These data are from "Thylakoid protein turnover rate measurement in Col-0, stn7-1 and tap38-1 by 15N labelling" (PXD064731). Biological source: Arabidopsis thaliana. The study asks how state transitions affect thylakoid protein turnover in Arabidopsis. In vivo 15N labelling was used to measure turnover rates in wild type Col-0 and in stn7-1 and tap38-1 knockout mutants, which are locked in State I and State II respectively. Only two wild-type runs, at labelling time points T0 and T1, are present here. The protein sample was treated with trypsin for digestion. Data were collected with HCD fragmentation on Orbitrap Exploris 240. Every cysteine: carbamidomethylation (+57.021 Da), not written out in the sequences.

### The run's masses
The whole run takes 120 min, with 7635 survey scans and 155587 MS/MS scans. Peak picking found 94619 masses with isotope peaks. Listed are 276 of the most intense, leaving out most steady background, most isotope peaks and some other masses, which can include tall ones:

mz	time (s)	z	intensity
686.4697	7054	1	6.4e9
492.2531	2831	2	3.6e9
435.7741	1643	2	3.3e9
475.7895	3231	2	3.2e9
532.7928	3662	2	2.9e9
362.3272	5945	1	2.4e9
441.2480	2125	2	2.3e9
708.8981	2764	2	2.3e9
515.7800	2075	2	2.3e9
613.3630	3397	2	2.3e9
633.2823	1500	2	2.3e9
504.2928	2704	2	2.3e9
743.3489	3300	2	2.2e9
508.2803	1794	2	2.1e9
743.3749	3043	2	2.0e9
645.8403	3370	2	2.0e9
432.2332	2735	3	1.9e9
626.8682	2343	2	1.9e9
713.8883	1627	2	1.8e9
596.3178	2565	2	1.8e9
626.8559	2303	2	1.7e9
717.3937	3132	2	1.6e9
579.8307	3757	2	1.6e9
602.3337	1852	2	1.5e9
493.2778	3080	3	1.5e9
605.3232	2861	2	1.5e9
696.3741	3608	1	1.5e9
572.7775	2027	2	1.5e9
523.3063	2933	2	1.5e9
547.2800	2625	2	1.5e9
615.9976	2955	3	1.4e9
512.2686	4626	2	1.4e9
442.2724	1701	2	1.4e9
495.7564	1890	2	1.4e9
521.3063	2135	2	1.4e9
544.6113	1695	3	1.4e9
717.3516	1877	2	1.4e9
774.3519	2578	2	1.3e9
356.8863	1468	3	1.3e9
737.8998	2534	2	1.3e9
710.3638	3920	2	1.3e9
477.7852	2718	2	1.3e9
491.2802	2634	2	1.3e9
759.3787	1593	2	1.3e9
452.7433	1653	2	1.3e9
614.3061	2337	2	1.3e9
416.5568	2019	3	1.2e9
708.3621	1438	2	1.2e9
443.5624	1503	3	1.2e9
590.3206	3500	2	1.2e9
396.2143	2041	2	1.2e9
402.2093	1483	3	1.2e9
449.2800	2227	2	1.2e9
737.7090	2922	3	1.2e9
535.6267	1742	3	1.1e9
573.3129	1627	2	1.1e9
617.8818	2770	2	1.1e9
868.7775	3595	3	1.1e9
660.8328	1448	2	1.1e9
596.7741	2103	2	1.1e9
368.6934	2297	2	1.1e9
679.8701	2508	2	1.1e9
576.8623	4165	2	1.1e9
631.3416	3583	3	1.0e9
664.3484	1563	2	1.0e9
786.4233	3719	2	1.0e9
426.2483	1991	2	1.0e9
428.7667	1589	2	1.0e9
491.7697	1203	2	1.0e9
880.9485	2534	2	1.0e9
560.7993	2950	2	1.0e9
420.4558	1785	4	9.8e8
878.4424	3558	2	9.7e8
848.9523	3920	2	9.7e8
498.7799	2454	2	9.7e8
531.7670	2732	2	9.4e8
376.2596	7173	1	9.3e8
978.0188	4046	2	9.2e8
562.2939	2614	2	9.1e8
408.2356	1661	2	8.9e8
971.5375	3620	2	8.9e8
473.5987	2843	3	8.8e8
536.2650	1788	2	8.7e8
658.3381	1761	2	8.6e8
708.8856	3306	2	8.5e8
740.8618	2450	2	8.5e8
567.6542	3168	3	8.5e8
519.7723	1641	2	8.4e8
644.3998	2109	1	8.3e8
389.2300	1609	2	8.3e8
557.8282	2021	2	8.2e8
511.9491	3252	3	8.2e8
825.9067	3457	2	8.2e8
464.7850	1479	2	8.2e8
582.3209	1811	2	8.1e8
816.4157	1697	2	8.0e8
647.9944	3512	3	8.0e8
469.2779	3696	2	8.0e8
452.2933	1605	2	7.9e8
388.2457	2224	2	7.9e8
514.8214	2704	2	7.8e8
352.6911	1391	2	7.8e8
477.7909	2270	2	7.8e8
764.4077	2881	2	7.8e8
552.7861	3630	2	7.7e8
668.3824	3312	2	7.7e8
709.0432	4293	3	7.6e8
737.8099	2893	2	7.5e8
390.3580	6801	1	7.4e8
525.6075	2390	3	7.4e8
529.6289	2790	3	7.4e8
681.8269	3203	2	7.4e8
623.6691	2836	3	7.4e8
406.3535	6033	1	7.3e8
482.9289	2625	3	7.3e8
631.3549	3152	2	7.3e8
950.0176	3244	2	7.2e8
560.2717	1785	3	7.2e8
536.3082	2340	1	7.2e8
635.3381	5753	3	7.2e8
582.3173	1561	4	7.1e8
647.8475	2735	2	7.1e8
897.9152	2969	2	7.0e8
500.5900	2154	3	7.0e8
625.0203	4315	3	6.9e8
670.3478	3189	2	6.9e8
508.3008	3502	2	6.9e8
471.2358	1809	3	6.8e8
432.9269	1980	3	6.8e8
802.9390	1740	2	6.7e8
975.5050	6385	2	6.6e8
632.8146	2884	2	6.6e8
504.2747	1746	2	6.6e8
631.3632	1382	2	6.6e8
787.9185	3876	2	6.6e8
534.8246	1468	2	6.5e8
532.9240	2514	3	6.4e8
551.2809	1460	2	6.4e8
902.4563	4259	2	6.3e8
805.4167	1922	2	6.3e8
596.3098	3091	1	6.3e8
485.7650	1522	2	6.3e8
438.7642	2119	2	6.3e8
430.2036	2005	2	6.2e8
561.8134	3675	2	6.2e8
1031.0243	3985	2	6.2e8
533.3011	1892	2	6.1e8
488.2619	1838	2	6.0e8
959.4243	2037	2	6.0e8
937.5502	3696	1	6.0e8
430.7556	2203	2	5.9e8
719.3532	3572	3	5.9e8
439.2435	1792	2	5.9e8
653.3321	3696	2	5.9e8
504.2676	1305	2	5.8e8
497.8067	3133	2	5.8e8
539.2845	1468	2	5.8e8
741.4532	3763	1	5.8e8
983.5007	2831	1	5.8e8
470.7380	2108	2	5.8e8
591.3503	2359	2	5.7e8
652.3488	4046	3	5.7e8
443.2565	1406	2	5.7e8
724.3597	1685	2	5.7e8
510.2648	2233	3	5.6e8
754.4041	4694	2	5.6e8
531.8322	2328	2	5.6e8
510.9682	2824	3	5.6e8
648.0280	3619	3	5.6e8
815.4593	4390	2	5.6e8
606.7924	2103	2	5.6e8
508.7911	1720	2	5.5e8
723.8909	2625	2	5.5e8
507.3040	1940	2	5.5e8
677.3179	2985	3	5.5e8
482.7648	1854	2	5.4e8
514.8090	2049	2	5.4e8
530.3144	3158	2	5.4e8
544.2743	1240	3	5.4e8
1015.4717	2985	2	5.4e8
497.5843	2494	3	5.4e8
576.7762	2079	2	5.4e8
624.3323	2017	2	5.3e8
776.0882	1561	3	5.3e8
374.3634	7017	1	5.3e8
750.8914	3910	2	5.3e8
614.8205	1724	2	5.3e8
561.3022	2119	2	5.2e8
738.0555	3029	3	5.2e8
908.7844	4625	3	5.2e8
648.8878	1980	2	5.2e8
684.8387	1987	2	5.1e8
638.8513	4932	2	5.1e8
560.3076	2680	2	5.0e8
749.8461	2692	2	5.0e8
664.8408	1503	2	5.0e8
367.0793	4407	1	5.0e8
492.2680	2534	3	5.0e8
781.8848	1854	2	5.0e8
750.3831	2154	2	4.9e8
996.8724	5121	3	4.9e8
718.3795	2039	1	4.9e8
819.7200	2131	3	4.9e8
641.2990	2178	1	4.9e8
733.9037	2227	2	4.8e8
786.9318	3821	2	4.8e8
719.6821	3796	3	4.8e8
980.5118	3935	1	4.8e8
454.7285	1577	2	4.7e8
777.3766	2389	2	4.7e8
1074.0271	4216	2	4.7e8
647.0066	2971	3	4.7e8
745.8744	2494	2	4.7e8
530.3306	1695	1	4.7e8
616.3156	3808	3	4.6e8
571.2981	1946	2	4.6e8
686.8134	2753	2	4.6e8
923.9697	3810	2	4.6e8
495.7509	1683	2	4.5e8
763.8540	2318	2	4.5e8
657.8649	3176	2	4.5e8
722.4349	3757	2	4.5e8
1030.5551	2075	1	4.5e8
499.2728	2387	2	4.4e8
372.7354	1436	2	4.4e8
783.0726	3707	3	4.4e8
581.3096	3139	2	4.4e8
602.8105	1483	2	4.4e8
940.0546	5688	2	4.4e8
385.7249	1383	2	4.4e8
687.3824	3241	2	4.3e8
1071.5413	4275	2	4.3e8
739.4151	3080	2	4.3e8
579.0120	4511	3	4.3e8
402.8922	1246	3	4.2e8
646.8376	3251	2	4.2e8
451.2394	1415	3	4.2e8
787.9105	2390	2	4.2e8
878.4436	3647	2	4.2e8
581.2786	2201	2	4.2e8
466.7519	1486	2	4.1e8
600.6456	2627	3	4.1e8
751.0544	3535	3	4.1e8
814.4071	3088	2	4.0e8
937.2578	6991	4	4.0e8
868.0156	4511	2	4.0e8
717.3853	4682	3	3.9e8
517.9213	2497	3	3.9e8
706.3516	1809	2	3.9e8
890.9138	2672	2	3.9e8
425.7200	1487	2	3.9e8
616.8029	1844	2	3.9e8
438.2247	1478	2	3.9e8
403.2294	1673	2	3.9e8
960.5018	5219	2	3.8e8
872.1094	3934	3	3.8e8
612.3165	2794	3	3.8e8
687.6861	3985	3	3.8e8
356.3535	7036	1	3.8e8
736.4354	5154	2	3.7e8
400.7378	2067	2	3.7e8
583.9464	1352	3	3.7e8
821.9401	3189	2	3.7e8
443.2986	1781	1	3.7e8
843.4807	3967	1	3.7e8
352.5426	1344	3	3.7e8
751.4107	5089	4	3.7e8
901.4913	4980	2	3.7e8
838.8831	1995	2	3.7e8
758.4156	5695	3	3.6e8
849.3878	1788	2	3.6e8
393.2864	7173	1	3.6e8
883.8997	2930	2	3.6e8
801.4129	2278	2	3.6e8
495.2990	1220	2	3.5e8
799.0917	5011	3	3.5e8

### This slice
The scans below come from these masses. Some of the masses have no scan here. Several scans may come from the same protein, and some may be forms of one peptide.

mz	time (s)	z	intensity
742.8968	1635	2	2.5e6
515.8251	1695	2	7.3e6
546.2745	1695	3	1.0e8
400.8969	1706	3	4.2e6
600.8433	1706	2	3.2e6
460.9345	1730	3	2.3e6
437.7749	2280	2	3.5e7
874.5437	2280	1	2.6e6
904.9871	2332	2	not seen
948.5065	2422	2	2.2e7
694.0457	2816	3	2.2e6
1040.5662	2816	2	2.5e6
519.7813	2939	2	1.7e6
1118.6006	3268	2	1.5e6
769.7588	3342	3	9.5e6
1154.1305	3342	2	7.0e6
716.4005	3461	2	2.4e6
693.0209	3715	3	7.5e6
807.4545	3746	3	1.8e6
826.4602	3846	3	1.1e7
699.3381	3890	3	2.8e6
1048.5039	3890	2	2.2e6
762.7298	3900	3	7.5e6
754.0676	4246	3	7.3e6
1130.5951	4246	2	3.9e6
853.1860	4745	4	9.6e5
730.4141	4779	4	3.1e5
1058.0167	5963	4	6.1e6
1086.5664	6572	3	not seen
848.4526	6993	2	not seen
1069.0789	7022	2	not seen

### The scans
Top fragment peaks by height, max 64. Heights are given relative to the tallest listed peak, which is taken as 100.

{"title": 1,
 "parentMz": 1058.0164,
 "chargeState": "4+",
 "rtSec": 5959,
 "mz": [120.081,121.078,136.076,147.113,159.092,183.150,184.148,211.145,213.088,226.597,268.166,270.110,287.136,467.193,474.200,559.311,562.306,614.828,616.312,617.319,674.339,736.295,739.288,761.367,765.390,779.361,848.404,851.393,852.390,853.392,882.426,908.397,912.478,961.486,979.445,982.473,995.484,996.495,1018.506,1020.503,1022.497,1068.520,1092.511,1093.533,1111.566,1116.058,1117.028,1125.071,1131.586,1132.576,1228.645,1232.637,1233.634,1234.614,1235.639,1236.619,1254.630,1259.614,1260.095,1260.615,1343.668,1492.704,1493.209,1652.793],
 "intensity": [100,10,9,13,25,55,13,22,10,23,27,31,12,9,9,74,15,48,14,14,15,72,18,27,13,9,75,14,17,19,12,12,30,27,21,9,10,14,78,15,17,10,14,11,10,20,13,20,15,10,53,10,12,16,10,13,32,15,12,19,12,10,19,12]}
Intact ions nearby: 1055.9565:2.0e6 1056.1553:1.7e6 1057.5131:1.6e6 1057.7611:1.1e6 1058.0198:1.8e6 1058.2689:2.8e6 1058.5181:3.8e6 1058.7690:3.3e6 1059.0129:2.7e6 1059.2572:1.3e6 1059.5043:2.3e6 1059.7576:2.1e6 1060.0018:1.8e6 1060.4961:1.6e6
Labelled peaks: no ion series assigned
Matches: unidentified

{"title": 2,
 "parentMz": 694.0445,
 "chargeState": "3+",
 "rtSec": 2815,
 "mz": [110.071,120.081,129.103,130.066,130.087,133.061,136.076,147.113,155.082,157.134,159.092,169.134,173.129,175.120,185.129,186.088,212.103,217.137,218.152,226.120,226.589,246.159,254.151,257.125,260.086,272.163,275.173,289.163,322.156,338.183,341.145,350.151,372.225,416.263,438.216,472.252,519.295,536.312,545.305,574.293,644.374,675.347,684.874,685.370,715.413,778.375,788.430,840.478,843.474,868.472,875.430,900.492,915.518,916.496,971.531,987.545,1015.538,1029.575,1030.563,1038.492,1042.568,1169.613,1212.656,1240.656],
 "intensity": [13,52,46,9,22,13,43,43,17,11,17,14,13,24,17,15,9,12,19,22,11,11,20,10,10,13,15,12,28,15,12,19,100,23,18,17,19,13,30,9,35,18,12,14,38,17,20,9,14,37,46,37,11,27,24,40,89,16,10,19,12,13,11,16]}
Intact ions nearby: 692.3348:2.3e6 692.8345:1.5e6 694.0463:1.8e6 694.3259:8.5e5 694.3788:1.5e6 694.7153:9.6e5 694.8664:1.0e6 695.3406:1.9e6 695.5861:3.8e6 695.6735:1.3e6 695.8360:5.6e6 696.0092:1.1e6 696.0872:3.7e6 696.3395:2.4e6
Labelled peaks: 175.120 -> y1, 246.159 -> y2, 416.263 -> y4, 545.305 -> y5, 644.374 -> y6, 715.413 -> y7, 843.474 -> y8, 900.492 -> y9, 971.531 -> y10, 1042.568 -> y11, 185.129 -> b2, 272.163 -> b3, 254.151 -> b3-H2O, 157.134 -> a2, 212.103 -> internal-GPG, 257.125 -> internal-AGQ
Matches: {"LASIGPGVGQGTAAGQAVEGIAR": "99%"}

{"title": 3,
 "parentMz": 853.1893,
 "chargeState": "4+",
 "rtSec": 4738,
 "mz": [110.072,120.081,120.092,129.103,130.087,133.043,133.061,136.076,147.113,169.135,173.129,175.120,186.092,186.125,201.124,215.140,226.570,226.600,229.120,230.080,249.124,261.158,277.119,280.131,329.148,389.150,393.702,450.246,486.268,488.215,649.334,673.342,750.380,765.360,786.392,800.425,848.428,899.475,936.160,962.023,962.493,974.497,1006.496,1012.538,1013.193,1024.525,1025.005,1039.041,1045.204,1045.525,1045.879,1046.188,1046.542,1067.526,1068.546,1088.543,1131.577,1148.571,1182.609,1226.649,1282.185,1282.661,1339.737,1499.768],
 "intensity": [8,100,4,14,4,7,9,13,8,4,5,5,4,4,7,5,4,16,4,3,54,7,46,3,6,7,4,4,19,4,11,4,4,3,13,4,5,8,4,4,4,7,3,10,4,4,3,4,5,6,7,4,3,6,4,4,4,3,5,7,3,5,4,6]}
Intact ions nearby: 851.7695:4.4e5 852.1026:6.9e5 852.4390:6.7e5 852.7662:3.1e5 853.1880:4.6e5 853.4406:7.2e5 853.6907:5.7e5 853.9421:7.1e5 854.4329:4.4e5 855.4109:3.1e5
Labelled peaks: 147.113 -> y1, 261.158 -> y2, 486.268 -> y4, 649.334 -> y5, 786.392 -> y6, 393.702 -> y6^2+, 899.475 -> y7, 450.246 -> y7^2+, 1226.649 -> y10, 1339.737 -> y11, 1499.768 -> y12, 750.380 -> y12^2+, 1039.041 -> y17^2+, 1131.577 -> y19^2+, 1282.185 -> y22^2+, 1045.204 -> y27^3+, 277.119 -> b2, 1088.543 -> b28^3+, 129.103 -> y1-H2O, 130.087 -> y1-NH3, 249.124 -> a2, 173.129 -> internal-SL-CO, 186.125 -> internal-GK, 201.124 -> internal-SL, 215.140 -> internal-LT, 229.120 -> internal-EV, 230.080 -> internal-ND, 329.148 -> internal-VND, 389.150 -> internal-CLD, 110.072 -> imm H, 120.081 -> imm F, 133.043 -> imm C(cam), 136.076 -> imm Y
Matches: {"FEVNDLESLTGKYDTVVCLDVLIHYPQNK": "99%"}

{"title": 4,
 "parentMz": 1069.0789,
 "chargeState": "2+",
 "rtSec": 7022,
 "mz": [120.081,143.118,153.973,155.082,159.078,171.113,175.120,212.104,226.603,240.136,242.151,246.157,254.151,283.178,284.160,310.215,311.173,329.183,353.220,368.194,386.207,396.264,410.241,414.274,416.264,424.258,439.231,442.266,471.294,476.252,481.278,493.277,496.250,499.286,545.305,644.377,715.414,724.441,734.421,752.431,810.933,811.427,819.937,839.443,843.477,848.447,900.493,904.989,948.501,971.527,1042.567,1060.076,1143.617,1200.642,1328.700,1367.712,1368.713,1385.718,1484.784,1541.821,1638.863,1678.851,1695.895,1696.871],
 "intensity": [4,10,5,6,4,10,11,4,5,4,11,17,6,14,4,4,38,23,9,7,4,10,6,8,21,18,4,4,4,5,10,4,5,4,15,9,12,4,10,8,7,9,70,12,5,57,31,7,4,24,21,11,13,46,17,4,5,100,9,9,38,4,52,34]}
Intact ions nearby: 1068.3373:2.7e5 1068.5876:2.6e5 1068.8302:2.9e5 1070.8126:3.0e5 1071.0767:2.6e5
Relative to scan 2, the neutral mass is about 57.03 Da heavier. Shared peaks include that scan's y4, y5, y6, y7, y8, y9, y10 and y11.
Labelled peaks: 175.120 -> y1, 246.157 -> y2, 416.264 -> y4, 545.305 -> y5, 644.377 -> y6, 715.414 -> y7, 843.477 -> y8, 900.493 -> y9, 971.527 -> y10, 1042.567 -> y11, 1143.617 -> y12, 1200.642 -> y13, 1328.700 -> y14, 1385.718 -> y15, 1484.784 -> y16, 1541.821 -> y17, 1638.863 -> y18, 819.937 -> y18^2+, 1695.895 -> y19, 848.447 -> y19^2+, 904.989 -> y20^2+, 948.501 -> y21^2+, 171.113 -> b2, 242.151 -> b3, 329.183 -> b4, 442.266 -> b5, 499.286 -> b6, 752.431 -> b9, 1367.712 -> y15-H2O, 810.933 -> y18-H2O^2+, 811.427 -> y18-NH3^2+, 1678.851 -> y19-NH3, 839.443 -> y19-H2O^2+, 311.173 -> b4-H2O, 424.258 -> b5-H2O, 481.278 -> b6-H2O, 734.421 -> b9-H2O, 143.118 -> a2, 414.274 -> a5, 471.294 -> a6, 724.441 -> a9, 1060.076 -> parent-H2O^2+, 155.082 -> internal-GP, 159.078 -> internal-AS, 212.104 -> internal-GPG, 254.151 -> internal-PGV, 439.231 -> internal-PGVGQ, 496.250 -> internal-PGVGQG, 1368.713 -> y15-H2O isotope
Matches: {"GLASIGPGVGQGTAAGQAVEGIAR": "99%"}

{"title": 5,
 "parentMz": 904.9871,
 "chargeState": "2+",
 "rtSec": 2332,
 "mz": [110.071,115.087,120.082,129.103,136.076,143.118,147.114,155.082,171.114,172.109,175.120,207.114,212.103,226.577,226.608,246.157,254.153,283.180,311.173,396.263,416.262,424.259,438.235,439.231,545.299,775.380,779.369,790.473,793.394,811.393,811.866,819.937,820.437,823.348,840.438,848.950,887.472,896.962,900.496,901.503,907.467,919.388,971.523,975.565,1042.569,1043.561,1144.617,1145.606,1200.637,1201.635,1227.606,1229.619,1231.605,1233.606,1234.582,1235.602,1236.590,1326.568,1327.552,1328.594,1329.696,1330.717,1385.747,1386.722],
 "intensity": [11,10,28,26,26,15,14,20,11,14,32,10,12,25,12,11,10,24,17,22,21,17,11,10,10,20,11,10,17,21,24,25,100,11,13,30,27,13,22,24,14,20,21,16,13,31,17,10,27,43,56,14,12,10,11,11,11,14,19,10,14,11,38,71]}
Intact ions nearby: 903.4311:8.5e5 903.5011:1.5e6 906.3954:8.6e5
Compared with scan 2, this peptide measures about 271.15 Da lighter. Shared peaks include scan 2's y1, y2, y4, y5, y9, y10 and y11.
Labelled peaks: 175.120 -> y1, 246.157 -> y2, 416.262 -> y4, 545.299 -> y5, 900.496 -> y9, 971.523 -> y10, 1042.569 -> y11, 1200.637 -> y13, 819.937 -> y18^2+, 171.114 -> b2, 424.259 -> b5, 820.437 -> b10-H2O, 143.118 -> a2, 396.263 -> a5, 212.103 -> internal-GPG, 254.153 -> internal-PGV, 311.173 -> internal-GPGV, 439.231 -> internal-PGVGQ, 901.503 -> y9 isotope
Matches: {"IGPGVGQGTAAGQAVEGIAR": "99%"}

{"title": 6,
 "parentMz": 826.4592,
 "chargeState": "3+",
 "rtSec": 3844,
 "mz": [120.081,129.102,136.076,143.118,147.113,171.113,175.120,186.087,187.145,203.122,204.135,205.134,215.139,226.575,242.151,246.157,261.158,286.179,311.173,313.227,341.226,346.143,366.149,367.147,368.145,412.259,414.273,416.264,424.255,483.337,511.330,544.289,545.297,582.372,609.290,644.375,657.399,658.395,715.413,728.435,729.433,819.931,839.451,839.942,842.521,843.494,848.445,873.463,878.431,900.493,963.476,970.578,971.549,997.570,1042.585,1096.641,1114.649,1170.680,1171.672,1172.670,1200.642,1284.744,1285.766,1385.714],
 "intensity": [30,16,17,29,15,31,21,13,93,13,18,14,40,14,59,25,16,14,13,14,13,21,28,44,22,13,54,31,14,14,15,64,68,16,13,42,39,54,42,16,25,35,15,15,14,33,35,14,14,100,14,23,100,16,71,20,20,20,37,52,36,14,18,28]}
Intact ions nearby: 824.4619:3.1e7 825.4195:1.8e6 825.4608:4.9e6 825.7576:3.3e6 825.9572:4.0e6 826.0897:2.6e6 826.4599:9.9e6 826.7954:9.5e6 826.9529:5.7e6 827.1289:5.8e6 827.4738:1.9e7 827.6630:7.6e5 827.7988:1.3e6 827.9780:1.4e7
Relative to scan 4, this peptide measures about 340.21 Da heavier. Recurring here: that scan's y4, y6, y7, y9, y13, y15, y18^2+ and y19^2+.
Labelled peaks: 175.120 -> y1, 246.157 -> y2, 416.264 -> y4, 644.375 -> y6, 715.413 -> y7, 900.493 -> y9, 1200.642 -> y13, 1385.714 -> y15, 819.931 -> y18^2+, 848.445 -> y19^2+, 171.113 -> b2, 242.151 -> b3, 511.330 -> b6, 143.118 -> a2, 311.173 -> internal-GPGV
Matches: {"GLAVGLASIGPGVGQGTAAGQAVEGIAR": "99%"}

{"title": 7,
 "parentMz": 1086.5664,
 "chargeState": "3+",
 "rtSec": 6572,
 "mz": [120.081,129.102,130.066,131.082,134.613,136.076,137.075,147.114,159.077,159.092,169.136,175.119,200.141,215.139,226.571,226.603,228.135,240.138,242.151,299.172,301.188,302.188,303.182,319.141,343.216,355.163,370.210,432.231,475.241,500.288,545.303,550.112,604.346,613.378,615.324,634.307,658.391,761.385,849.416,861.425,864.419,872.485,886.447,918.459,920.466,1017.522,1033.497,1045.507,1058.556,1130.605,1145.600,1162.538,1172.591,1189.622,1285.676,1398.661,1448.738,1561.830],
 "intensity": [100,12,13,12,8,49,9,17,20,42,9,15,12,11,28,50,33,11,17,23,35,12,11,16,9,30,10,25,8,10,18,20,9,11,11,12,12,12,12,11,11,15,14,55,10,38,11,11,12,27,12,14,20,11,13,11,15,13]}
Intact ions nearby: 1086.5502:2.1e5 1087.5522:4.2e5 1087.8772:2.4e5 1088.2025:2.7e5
Labelled peaks: 175.119 -> y1, 872.485 -> y8, 1172.591 -> y11, 1285.676 -> y12, 1448.738 -> y13, 1561.830 -> y14, 228.135 -> b2, 299.172 -> b3, 370.210 -> b4, 200.141 -> a2, 355.163 -> internal-DPAA, 120.081 -> imm F, 136.076 -> imm Y
Matches: {"NIAAPLDPAAFSDALVQIYLDNAGDLELVAR isolated at M+2": "55%", "NIAAPLDPAAFSDALVQ[Deamidated]IYLDNAGDLELVAR isolated at M+1": "30%"}

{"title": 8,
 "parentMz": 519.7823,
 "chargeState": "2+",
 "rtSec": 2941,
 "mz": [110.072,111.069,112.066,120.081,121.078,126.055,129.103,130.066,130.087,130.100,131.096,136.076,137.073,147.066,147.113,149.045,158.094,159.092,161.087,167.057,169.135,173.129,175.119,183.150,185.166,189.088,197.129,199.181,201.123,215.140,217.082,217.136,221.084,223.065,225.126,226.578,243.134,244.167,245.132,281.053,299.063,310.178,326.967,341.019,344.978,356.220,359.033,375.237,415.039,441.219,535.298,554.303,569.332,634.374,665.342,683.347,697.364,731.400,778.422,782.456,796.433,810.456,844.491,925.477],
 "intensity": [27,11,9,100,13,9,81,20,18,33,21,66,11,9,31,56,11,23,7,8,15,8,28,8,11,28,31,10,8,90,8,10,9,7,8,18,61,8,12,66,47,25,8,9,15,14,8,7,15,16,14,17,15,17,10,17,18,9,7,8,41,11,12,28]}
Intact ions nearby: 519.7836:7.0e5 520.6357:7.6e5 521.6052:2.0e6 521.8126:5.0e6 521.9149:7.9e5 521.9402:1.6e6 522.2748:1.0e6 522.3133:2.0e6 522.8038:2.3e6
Labelled peaks: 147.113 -> y1, 310.178 -> y2, 441.219 -> y3, 554.303 -> y4, 683.347 -> y5, 796.433 -> y6, 925.477 -> y7, 243.134 -> b2, 356.220 -> b3, 129.103 -> y1-H2O, 130.087 -> y1-NH3, 665.342 -> y5-H2O, 778.422 -> y6-H2O, 225.126 -> b2-H2O, 215.140 -> a2, 136.076 -> imm Y
Matches: {"LELELMYK": "99%"}

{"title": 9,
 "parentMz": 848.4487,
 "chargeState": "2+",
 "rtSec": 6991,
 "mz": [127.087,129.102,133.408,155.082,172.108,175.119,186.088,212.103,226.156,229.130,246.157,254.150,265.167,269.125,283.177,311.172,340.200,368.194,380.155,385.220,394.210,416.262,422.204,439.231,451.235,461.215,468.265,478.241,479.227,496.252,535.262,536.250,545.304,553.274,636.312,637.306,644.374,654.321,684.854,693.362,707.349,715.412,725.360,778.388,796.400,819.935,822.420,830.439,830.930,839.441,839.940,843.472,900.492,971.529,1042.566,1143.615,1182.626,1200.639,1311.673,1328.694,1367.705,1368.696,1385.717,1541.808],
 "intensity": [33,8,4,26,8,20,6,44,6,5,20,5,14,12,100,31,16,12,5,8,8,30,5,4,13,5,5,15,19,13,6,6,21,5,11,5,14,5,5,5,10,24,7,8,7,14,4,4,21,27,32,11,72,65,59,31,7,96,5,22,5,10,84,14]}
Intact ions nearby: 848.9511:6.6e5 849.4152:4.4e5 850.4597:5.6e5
Relative to scan 5, the neutral mass is about 113.08 Da lighter. Shared peaks include that scan's y2, y4, y5, y9, y10, y11, y13 and y18^2+.
Labelled peaks: 175.119 -> y1, 246.157 -> y2, 416.262 -> y4, 545.304 -> y5, 644.374 -> y6, 715.412 -> y7, 843.472 -> y8, 900.492 -> y9, 971.529 -> y10, 1042.566 -> y11, 1143.615 -> y12, 1200.639 -> y13, 1328.694 -> y14, 1385.717 -> y15, 693.362 -> y15^2+, 1541.808 -> y17, 819.935 -> y18^2+, 155.082 -> b2, 212.103 -> b3, 311.172 -> b4, 368.194 -> b5, 496.252 -> b6, 553.274 -> b7, 654.321 -> b8, 725.360 -> b9, 796.400 -> b10, 229.130 -> y2-NH3, 1182.626 -> y13-H2O, 1311.673 -> y14-NH3, 1367.705 -> y15-H2O, 1368.696 -> y15-NH3, 684.854 -> y15-NH3^2+, 478.241 -> b6-H2O, 479.227 -> b6-NH3, 535.262 -> b7-H2O, 536.250 -> b7-NH3, 636.312 -> b8-H2O, 707.349 -> b9-H2O, 778.388 -> b10-H2O, 127.087 -> a2, 283.177 -> a4, 340.200 -> a5, 839.441 -> parent-H2O^2+, 186.088 -> internal-GQ, 254.150 -> internal-PGV, 439.231 -> internal-PGVGQ, 839.940 -> parent-H2O^2+ isotope
Matches: {"GPGVGQGTAAGQAVEGIAR": "99%"}

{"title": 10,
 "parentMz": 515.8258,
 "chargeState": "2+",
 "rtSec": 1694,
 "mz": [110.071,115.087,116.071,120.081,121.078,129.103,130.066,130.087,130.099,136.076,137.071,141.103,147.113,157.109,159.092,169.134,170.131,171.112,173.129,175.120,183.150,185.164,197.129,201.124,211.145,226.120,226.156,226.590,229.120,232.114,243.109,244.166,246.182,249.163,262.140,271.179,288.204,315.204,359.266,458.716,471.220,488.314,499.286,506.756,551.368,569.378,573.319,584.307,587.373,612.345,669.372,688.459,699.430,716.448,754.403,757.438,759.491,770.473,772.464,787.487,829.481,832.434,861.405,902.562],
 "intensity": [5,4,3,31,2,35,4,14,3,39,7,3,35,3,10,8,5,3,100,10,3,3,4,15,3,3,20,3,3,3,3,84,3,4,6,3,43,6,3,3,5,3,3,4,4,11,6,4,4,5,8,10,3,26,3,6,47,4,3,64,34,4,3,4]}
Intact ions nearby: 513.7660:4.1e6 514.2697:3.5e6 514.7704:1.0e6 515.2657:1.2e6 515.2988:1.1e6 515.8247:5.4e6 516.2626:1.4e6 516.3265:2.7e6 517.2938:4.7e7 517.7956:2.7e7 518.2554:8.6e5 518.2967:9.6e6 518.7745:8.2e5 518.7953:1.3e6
Labelled peaks: 147.113 -> y1, 244.166 -> y2, 315.204 -> y3, 569.378 -> b5, 716.448 -> b6, 787.487 -> b7, 129.103 -> y1-H2O, 130.087 -> y1-NH3, 226.156 -> y2-H2O, 551.368 -> b5-H2O, 759.491 -> a7, 120.081 -> imm F
Matches: {"RVILSFAPK": "98%"}

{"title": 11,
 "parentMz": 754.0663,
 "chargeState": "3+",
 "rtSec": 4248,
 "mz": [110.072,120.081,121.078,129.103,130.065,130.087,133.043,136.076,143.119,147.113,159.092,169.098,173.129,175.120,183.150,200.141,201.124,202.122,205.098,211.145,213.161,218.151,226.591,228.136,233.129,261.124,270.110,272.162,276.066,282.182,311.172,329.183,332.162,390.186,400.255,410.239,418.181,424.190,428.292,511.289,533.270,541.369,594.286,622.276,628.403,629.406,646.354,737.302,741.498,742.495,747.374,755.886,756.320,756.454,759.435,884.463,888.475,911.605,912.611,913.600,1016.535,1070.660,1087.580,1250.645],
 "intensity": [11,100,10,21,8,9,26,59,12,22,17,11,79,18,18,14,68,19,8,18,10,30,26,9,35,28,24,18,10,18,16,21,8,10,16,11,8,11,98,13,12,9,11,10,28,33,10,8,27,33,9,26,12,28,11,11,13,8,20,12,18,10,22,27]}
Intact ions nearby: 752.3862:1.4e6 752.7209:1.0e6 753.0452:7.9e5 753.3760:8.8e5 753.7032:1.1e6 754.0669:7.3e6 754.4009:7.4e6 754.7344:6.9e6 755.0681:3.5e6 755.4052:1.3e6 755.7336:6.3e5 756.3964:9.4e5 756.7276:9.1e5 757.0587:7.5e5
Labelled peaks: 147.113 -> y1, 218.151 -> y2, 428.292 -> y4, 541.369 -> y5, 628.403 -> y6, 741.498 -> y7, 911.605 -> y9, 201.124 -> b2, 272.162 -> b3, 329.183 -> b4, 129.103 -> y1-H2O, 130.087 -> y1-NH3, 200.141 -> y2-H2O, 311.172 -> b4-H2O, 410.239 -> b5-H2O, 511.289 -> b6-H2O, 173.129 -> a2, 228.136 -> internal-AGV, 282.182 -> internal-PLA, 133.043 -> imm C(cam)
Matches: {"SLAGVTVCDAGCGTGLLSIPLAK": "90%"}

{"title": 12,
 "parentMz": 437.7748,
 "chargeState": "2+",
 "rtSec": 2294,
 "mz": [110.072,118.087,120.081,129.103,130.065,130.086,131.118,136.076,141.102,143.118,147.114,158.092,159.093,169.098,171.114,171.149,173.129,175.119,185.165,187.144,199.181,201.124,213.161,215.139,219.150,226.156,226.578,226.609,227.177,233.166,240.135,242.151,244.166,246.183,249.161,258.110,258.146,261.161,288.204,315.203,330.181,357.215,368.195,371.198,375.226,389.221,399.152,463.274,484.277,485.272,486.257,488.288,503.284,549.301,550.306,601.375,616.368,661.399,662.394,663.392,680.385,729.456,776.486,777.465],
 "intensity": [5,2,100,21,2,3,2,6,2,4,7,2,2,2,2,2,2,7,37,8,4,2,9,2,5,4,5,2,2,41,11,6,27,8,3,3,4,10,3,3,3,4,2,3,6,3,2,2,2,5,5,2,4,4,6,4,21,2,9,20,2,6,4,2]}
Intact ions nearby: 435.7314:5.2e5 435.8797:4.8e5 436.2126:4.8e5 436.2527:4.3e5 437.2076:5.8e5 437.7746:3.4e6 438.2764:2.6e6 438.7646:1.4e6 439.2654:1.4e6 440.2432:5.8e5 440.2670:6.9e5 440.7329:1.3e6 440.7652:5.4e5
Against scan 10, this peptide measures about 156.10 Da lighter. Shared peaks include that scan's y1, y2 and y3.
Labelled peaks: 147.114 -> y1, 244.166 -> y2, 315.203 -> y3, 549.301 -> y5, 662.394 -> y6, 213.161 -> b2, 129.103 -> y1-H2O, 130.086 -> y1-NH3, 226.156 -> y2-H2O, 185.165 -> a2, 141.102 -> internal-AP-CO, 169.098 -> internal-AP, 173.129 -> internal-LS-CO, 199.181 -> internal-IL-CO, 201.124 -> internal-LS, 227.177 -> internal-IL, 120.081 -> imm F
Matches: {"VILSFAPK": "98%"}

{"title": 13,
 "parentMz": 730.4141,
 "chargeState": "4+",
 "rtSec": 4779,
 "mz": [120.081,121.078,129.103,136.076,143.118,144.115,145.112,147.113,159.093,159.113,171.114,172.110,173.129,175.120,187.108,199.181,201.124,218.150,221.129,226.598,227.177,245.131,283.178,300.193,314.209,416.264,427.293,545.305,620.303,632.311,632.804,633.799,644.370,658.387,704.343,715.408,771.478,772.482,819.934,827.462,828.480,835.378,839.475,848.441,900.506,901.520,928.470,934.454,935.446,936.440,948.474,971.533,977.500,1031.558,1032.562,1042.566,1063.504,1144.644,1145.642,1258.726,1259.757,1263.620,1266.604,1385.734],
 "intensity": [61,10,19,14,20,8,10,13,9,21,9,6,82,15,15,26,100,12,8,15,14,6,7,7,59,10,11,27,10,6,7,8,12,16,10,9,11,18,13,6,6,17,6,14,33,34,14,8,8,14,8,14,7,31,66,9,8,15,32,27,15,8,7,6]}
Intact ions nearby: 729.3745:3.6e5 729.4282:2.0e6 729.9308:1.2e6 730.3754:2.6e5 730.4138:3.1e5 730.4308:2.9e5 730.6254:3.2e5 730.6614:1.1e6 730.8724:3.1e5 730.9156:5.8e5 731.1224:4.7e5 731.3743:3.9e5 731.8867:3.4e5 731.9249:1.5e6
Relative to scan 6, the neutral mass is about 441.27 Da heavier. Shared peaks include scan 6's y1, y4, y6, y7, y15, y18^2+ and y19^2+.
Labelled peaks: 175.120 -> y1, 416.264 -> y4, 545.305 -> y5, 644.370 -> y6, 715.408 -> y7, 971.533 -> y10, 1042.566 -> y11, 1385.734 -> y15, 819.934 -> y18^2+, 848.441 -> y19^2+, 187.108 -> b2, 300.193 -> b3, 1031.558 -> y23-H2O^2+, 159.113 -> a2
Matches: {"SVIAAGLAVGLASIGPGVGQGTAAGQAVEGIAR": "90%"}

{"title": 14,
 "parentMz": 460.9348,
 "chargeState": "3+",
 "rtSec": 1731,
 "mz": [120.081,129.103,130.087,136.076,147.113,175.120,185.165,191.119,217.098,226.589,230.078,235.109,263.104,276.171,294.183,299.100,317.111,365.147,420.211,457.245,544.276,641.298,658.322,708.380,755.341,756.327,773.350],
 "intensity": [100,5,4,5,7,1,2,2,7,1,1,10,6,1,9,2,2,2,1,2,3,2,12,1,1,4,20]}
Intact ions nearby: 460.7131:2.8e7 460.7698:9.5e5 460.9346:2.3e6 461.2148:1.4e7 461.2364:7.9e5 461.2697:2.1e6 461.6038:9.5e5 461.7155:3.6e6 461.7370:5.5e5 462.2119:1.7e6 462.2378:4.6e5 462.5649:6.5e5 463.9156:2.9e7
Labelled peaks: 147.113 -> y1, 420.211 -> y4, 129.103 -> y1-H2O, 130.087 -> y1-NH3, 185.165 -> a2
Matches: {"LVHISQVALGESK": "60%"}

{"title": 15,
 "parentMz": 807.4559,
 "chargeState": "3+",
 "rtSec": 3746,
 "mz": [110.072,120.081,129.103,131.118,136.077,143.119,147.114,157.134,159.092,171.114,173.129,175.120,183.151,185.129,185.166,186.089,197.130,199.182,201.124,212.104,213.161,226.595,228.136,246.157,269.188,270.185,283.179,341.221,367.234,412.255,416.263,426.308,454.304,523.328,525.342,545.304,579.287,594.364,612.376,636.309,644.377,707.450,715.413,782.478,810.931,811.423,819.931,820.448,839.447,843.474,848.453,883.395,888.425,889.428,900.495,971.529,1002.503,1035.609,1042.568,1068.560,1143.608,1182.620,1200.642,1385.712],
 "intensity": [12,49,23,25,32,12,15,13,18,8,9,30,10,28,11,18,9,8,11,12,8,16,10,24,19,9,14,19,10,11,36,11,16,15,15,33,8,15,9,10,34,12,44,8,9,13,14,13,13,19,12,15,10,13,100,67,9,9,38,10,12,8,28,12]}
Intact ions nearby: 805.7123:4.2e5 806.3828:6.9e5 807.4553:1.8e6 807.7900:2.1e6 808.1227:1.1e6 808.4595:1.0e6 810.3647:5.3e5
Against scan 6, the neutral mass is about 57.01 Da lighter. Shared peaks include scan 6's y4, y6, y7, y9, y13, y15, y18^2+ and y19^2+.
Labelled peaks: 175.120 -> y1, 246.157 -> y2, 416.263 -> y4, 545.304 -> y5, 644.377 -> y6, 715.413 -> y7, 843.474 -> y8, 900.495 -> y9, 971.529 -> y10, 1042.568 -> y11, 1143.608 -> y12, 1200.642 -> y13, 1385.712 -> y15, 819.931 -> y18^2+, 848.453 -> y19^2+, 185.129 -> b2, 341.221 -> b4, 454.304 -> b5, 525.342 -> b6, 612.376 -> b7, 782.478 -> b9, 1035.609 -> b12, 1182.620 -> y13-H2O, 810.931 -> y18-H2O^2+, 811.423 -> y18-NH3^2+, 839.447 -> y19-H2O^2+, 594.364 -> b7-H2O, 707.450 -> b8-H2O, 157.134 -> a2, 426.308 -> a5, 143.119 -> internal-AV-CO, 171.114 -> internal-AV, 173.129 -> internal-SI-CO, 186.089 -> internal-GQ, 201.124 -> internal-SI, 212.104 -> internal-GPG, 228.136 -> internal-AVG
Matches: {"LAVGLASIGPGVGQGTAAGQAVEGIAR": "99%"}

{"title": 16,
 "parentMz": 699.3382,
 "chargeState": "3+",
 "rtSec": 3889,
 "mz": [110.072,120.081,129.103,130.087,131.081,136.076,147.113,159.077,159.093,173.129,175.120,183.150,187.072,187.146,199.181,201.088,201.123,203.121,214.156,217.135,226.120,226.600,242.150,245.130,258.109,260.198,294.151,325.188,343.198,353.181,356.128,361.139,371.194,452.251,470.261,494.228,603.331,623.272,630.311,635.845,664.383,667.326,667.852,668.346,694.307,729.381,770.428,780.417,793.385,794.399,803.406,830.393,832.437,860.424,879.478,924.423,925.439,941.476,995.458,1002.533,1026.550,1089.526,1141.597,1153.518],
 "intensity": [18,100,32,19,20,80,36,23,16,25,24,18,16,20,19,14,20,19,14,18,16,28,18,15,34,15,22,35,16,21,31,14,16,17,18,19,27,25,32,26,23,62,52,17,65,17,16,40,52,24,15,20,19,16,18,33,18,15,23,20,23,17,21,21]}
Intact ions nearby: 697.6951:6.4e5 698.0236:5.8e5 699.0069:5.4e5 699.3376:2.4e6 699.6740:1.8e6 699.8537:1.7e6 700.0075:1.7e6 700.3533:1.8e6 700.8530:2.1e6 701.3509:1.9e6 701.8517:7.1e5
Labelled peaks: 147.113 -> y1, 294.151 -> y2, 494.228 -> y4, 623.272 -> y5, 694.307 -> y6, 793.385 -> y7, 924.423 -> y8, 995.458 -> y9, 1153.518 -> y11, 187.072 -> b2, 258.109 -> b3, 371.194 -> b4, 470.261 -> b5, 830.393 -> b9, 129.103 -> y1-H2O, 130.087 -> y1-NH3, 630.311 -> y6-CH4SO, 729.381 -> y7-CH4SO, 860.424 -> y8-CH4SO, 1089.526 -> y11-CH4SO, 353.181 -> b4-H2O, 452.251 -> b5-H2O, 159.077 -> a2, 343.198 -> a4, 242.150 -> internal-GAI, 361.139 -> internal-SASD
Matches: {"EGAIVSASDISAAMVAEAEM[Oxidation]K": "99%"}

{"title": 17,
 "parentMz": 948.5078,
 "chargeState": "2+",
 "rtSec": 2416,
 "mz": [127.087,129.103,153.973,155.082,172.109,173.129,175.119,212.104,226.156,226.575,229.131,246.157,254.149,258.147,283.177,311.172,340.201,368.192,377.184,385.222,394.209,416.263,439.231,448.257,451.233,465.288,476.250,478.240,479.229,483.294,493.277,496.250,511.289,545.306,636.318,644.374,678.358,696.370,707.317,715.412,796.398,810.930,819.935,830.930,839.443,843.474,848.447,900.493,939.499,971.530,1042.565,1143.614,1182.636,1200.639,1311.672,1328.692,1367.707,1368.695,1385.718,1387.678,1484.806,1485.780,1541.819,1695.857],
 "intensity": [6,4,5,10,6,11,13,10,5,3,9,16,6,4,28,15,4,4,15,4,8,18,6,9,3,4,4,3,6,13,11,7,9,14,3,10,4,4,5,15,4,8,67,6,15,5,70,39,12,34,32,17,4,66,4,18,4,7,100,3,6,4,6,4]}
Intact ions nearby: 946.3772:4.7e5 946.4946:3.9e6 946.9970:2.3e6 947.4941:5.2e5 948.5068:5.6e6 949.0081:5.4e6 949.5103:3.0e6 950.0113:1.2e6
Compared with scan 5, the neutral mass is about 87.04 Da heavier. Recurring here: scan 5's y2, y4, y5, y9, y10, y11, y13 and y18^2+. Shifted by that mass: scan 5's b5 to 511.289 (b6 here).
Labelled peaks: 175.119 -> y1, 246.157 -> y2, 416.263 -> y4, 545.306 -> y5, 644.374 -> y6, 715.412 -> y7, 843.474 -> y8, 900.493 -> y9, 971.530 -> y10, 1042.565 -> y11, 1143.614 -> y12, 1200.639 -> y13, 1328.692 -> y14, 1385.718 -> y15, 1541.819 -> y17, 819.935 -> y18^2+, 848.447 -> y19^2+, 258.147 -> b3, 511.289 -> b6, 696.370 -> b8, 229.131 -> y2-NH3, 1182.636 -> y13-H2O, 1311.672 -> y14-NH3, 1367.707 -> y15-H2O, 1368.695 -> y15-NH3, 810.930 -> y18-H2O^2+, 839.443 -> y19-H2O^2+, 394.209 -> b5-H2O, 493.277 -> b6-H2O, 678.358 -> b8-H2O, 173.129 -> a2, 483.294 -> a6, 939.499 -> parent-H2O^2+, 127.087 -> internal-GP-CO, 155.082 -> internal-GP, 212.104 -> internal-GPG, 254.149 -> internal-PGV, 311.172 -> internal-GPGV, 439.231 -> internal-PGVGQ, 496.250 -> internal-PGVGQG
Matches: {"SIGPGVGQGTAAGQAVEGIAR": "99%"}

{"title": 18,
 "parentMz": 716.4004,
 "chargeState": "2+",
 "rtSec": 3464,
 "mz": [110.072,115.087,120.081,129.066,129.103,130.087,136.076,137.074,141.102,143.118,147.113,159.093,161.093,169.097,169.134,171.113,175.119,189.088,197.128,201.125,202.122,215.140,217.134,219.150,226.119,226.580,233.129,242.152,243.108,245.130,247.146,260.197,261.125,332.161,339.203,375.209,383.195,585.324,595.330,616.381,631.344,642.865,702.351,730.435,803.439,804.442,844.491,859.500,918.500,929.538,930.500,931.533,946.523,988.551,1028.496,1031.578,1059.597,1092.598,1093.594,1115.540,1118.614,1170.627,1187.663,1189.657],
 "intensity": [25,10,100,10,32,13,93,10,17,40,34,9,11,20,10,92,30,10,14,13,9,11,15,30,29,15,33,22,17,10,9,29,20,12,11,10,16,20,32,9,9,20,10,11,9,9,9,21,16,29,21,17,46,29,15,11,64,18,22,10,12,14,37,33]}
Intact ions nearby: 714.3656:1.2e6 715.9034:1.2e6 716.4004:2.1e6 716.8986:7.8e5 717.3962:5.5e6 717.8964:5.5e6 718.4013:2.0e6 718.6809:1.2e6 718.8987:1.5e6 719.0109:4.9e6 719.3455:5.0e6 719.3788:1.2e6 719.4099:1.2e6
Labelled peaks: 175.119 -> y1, 859.500 -> y7, 946.523 -> y8, 1059.597 -> y9, 1187.663 -> y10, 642.865 -> y11^2+, 245.130 -> b2, 1170.627 -> y10-NH3, 585.324 -> y10-H2O^2+, 217.134 -> a2, 120.081 -> imm F
Matches: {"FPQLSTEIVLER": "90%"}
Probable co-eluting peptide: VAAPYAQELLDLK, 2+, precursor 715.90. Ions: 147.113 -> y1, 171.113 -> b2, 242.152 -> b3, 260.197 -> y2, 339.203 -> b4, 730.435 -> y6, 929.538 -> y8, 1092.598 -> y9, 1189.657 -> y10

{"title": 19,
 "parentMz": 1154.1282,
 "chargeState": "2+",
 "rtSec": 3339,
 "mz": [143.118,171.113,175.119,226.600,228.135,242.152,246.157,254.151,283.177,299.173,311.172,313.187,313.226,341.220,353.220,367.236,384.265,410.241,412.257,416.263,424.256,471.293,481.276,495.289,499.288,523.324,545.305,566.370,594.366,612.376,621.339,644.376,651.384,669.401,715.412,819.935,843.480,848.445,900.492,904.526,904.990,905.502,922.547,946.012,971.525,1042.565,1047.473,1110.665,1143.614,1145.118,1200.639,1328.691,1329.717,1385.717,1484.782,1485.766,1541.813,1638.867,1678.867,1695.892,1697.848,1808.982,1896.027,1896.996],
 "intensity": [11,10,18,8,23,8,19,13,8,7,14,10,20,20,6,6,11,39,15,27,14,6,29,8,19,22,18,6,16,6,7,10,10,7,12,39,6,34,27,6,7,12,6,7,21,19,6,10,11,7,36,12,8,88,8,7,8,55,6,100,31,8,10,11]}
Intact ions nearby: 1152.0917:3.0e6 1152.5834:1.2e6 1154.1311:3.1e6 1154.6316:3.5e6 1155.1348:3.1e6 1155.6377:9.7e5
Relative to scan 15, this peptide measures about 113.10 Da lighter. Shared peaks include that scan's y9, y10, y11, y12, y13, y15, y18^2+ and y19^2+.
Labelled peaks: 175.119 -> y1, 246.157 -> y2, 416.263 -> y4, 545.305 -> y5, 644.376 -> y6, 715.412 -> y7, 843.480 -> y8, 900.492 -> y9, 971.525 -> y10, 1042.565 -> y11, 1143.614 -> y12, 1200.639 -> y13, 1328.691 -> y14, 1385.717 -> y15, 1484.782 -> y16, 1541.813 -> y17, 1638.867 -> y18, 819.935 -> y18^2+, 1695.892 -> y19, 848.445 -> y19^2+, 1808.982 -> y20, 904.990 -> y20^2+, 1896.027 -> y21, 171.113 -> b2, 228.135 -> b3, 341.220 -> b4, 412.257 -> b5, 499.288 -> b6, 612.376 -> b7, 669.401 -> b8, 922.547 -> b11, 1678.867 -> y19-NH3, 481.276 -> b6-H2O, 594.366 -> b7-H2O, 651.384 -> b8-H2O, 904.526 -> b11-H2O, 143.118 -> a2, 313.226 -> a4, 384.265 -> a5, 471.293 -> a6, 1145.118 -> parent-H2O^2+, 242.152 -> internal-GLA, 254.151 -> internal-PGV, 299.173 -> internal-QAV, 311.172 -> internal-GPGV
Matches: {"AVGLASIGPGVGQGTAAGQAVEGIAR": "99%"}

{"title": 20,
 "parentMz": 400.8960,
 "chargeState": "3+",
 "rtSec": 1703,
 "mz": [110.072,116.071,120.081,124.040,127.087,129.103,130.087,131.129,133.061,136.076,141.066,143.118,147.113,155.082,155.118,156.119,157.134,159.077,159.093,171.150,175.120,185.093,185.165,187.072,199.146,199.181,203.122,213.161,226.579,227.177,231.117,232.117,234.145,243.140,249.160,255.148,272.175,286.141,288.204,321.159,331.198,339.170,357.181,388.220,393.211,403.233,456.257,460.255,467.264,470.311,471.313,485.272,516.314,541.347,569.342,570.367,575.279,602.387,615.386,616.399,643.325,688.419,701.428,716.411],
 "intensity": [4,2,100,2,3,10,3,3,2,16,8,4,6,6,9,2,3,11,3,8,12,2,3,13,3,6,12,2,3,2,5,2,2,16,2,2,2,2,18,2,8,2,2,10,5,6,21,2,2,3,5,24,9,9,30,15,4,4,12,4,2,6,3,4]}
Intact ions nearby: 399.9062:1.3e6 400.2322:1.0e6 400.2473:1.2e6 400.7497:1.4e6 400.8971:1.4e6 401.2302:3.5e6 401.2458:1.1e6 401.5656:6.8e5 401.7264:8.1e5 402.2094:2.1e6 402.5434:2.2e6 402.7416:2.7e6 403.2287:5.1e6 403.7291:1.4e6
Labelled peaks: 147.113 -> y1, 234.145 -> y2, 331.198 -> y3, 388.220 -> y4, 485.272 -> y5, 243.140 -> y5^2+, 456.257 -> b4, 569.342 -> b5, 716.411 -> b6, 129.103 -> y1-H2O, 130.087 -> y1-NH3, 467.264 -> y5-H2O, 127.087 -> b2-NH3^2+, 541.347 -> a5, 688.419 -> a6, 155.082 -> internal-PG, 159.077 -> internal-GE-CO, 185.093 -> internal-PS, 187.072 -> internal-GE, 120.081 -> imm F
Matches: {"RIGELFPGPSK": "99%"}

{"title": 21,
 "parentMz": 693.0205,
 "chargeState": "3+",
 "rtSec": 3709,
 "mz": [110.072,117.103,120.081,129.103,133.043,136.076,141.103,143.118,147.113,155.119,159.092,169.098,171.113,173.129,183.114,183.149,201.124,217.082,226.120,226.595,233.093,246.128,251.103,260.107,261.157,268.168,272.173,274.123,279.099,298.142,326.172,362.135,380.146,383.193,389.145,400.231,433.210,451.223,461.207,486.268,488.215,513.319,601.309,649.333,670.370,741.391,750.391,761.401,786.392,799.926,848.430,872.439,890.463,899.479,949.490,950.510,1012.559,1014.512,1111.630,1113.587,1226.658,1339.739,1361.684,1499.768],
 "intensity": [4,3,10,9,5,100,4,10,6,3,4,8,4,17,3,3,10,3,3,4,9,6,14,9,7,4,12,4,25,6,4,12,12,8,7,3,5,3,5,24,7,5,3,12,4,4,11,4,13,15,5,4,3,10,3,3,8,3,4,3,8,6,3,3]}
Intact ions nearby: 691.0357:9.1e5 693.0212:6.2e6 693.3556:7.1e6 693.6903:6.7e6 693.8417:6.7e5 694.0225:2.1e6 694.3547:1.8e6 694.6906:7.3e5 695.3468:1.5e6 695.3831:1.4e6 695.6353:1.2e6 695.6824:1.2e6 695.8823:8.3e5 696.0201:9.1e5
Against scan 3, this peptide measures about 1332.69 Da lighter. Recurring here: scan 3's y4, y5, y6, y7, y10, y11, y12 and y12^2+.
Labelled peaks: 147.113 -> y1, 261.157 -> y2, 486.268 -> y4, 649.333 -> y5, 786.392 -> y6, 899.479 -> y7, 1012.559 -> y8, 1111.630 -> y9, 1226.658 -> y10, 1339.739 -> y11, 670.370 -> y11^2+, 1499.768 -> y12, 750.391 -> y12^2+, 799.926 -> y13^2+, 279.099 -> b2, 380.146 -> b3, 129.103 -> y1-H2O, 741.391 -> y12-H2O^2+, 362.135 -> b3-H2O, 461.207 -> b4-H2O, 251.103 -> a2, 173.129 -> internal-TV-CO, 183.114 -> internal-TV-H2O, 201.124 -> internal-TV, 217.082 -> internal-DT, 226.120 -> internal-PQ, 246.128 -> internal-CL-CO, 260.107 -> internal-VC, 274.123 -> internal-CL, 110.072 -> imm H, 133.043 -> imm C(cam), 136.076 -> imm Y
Matches: {"YDTVVCLDVLIHYPQNK": "99%"}
Probable co-eluting peptide: GIYPAVDPLDSTSTM[Oxidation]LQPR, 3+, precursor 693.02. Ions: 171.113 -> b2, 272.173 -> y2, 400.231 -> y3, 513.319 -> y4, 761.401 -> y6, 848.430 -> y7, 1361.684 -> y12

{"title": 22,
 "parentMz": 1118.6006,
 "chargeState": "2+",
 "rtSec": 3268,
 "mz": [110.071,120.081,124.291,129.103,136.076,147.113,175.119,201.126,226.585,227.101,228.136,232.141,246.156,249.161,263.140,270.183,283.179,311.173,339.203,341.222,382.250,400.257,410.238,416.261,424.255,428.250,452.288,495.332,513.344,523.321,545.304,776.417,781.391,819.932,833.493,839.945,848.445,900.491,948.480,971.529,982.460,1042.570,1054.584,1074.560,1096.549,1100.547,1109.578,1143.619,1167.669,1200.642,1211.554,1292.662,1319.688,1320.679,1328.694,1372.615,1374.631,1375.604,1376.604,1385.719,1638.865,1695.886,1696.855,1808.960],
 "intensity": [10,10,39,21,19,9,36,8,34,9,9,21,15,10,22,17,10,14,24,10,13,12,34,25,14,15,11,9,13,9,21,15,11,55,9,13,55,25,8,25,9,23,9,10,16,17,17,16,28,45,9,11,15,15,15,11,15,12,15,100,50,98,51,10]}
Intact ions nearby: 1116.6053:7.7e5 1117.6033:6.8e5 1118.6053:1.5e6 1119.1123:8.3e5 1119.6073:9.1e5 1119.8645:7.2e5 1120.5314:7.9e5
Relative to scan 19, this peptide measures about 71.06 Da lighter. Recurring here: that scan's y13, y14, y15, y18, y18^2+, y19, y19^2+ and y20.
Labelled peaks: 175.119 -> y1, 246.156 -> y2, 416.261 -> y4, 545.304 -> y5, 900.491 -> y9, 971.529 -> y10, 1042.570 -> y11, 1143.619 -> y12, 1200.642 -> y13, 1328.694 -> y14, 1385.719 -> y15, 1638.865 -> y18, 819.932 -> y18^2+, 1695.886 -> y19, 848.445 -> y19^2+, 1808.960 -> y20, 270.183 -> b3, 341.222 -> b4, 428.250 -> b5, 839.945 -> y19-NH3^2+, 410.238 -> b5-H2O, 523.321 -> b6-H2O, 833.493 -> b10-H2O, 1319.688 -> b16-NH3, 129.103 -> a2, 400.257 -> a5, 201.126 -> internal-SI, 311.173 -> internal-GPGV
Matches: {"VGLASIGPGVGQGTAAGQAVEGIAR": "99%"}

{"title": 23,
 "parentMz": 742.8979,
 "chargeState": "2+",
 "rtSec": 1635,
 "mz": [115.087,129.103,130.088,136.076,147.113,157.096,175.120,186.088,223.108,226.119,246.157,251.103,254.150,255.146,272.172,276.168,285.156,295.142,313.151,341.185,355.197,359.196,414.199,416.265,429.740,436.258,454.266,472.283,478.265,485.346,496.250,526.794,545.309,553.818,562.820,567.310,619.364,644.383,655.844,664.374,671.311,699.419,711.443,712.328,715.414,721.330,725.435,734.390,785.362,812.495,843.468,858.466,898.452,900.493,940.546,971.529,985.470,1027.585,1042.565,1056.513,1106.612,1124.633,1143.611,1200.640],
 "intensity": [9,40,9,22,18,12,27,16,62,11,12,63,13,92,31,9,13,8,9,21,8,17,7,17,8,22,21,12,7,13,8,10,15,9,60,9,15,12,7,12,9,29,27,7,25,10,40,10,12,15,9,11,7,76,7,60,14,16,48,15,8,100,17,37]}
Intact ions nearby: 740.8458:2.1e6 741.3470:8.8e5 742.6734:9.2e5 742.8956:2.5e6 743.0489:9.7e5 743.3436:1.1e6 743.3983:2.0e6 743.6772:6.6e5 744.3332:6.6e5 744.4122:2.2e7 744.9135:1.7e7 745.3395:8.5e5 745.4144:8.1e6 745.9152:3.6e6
Against scan 9, this peptide measures about 211.10 Da lighter. The peaks in common include that scan's y6, y7, y8, y9, y10, y11, y12 and y13. Moved by the same mass: that scan's b5 to 157.096 (b2 here), b6 to 285.156 (b3 here).
Labelled peaks: 175.120 -> y1, 246.157 -> y2, 416.265 -> y4, 545.309 -> y5, 644.383 -> y6, 715.414 -> y7, 843.468 -> y8, 900.493 -> y9, 971.529 -> y10, 1042.565 -> y11, 1143.611 -> y12, 1200.640 -> y13, 157.096 -> b2, 285.156 -> b3, 655.844 -> y14-H2O^2+, 496.250 -> b6-H2O, 129.103 -> a2, 734.390 -> parent-NH3^2+
Matches: {"VGQGTAAGQAVEGIAR": "99%"}

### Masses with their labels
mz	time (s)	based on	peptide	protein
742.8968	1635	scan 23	VGQGTAAGQAVEGIAR	rps2
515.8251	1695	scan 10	RVILSFAPK	CHLM
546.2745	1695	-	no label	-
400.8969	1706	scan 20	RIGELFPGPSK	CHLM
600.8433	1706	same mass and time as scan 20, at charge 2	RIGELFPGPSK	CHLM
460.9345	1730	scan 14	LVHISQVALGESK (uncertain)	HDT3, if the peptide is right
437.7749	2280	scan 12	VILSFAPK	CHLM
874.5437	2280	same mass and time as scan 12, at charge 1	VILSFAPK	CHLM
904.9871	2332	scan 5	IGPGVGQGTAAGQAVEGIAR	rps2
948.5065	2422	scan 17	SIGPGVGQGTAAGQAVEGIAR	rps2
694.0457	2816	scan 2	LASIGPGVGQGTAAGQAVEGIAR	rps2
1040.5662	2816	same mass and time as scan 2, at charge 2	LASIGPGVGQGTAAGQAVEGIAR	rps2
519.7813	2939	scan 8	LELELMYK	Gb|AAD26879.1 (Q9FG63)
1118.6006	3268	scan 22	VGLASIGPGVGQGTAAGQAVEGIAR	rps2
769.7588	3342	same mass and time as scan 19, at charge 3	AVGLASIGPGVGQGTAAGQAVEGIAR	rps2
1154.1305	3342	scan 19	AVGLASIGPGVGQGTAAGQAVEGIAR	rps2
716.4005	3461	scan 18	FPQLSTEIVLER	HDT3
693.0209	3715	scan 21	YDTVVCLDVLIHYPQNK	CHLM
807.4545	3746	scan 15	LAVGLASIGPGVGQGTAAGQAVEGIAR	rps2
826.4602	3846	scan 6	GLAVGLASIGPGVGQGTAAGQAVEGIAR	rps2
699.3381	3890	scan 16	EGAIVSASDISAAMVAEAEM[Oxidation]K	CHLM
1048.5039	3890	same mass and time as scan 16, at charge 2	EGAIVSASDISAAMVAEAEM[Oxidation]K	CHLM
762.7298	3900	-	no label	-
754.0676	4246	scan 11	SLAGVTVCDAGCGTGLLSIPLAK	CHLM
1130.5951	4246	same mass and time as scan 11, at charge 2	SLAGVTVCDAGCGTGLLSIPLAK	CHLM
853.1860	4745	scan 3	FEVNDLESLTGKYDTVVCLDVLIHYPQNK	CHLM
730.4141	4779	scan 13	SVIAAGLAVGLASIGPGVGQGTAAGQAVEGIAR	rps2
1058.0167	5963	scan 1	no label	-
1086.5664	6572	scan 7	NIAAPLDPAAFSDALVQIYLDNAGDLELVAR isolated at M+2 (uncertain)	a variant or close relative of Gb|AAD26879.1 (Q9FG63)
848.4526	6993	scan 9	GPGVGQGTAAGQAVEGIAR	rps2
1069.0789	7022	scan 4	GLASIGPGVGQGTAAGQAVEGIAR	rps2

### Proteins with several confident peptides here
- Scans 2, 4, 5, 6, 9, 13, 15, 17, 19, 22 and 23: 11 peptides of Small ribosomal subunit protein uS2c (rps2, A0A7G2FND8). These scans cover residues 267-299 of its 319 residues.
- Scans 3, 10, 11, 12, 16, 20 and 21: 7 peptides of Magnesium protoporphyrin IX methyltransferase, chloroplastic (CHLM, Q9SW18). These scans cover residues 142-185, 198-226, 241-249 and 258-268 of its 312 residues.
- Scans 7 and 8: 2 peptides of Gb|AAD26879.1 (Q9FG63) or of its close relatives.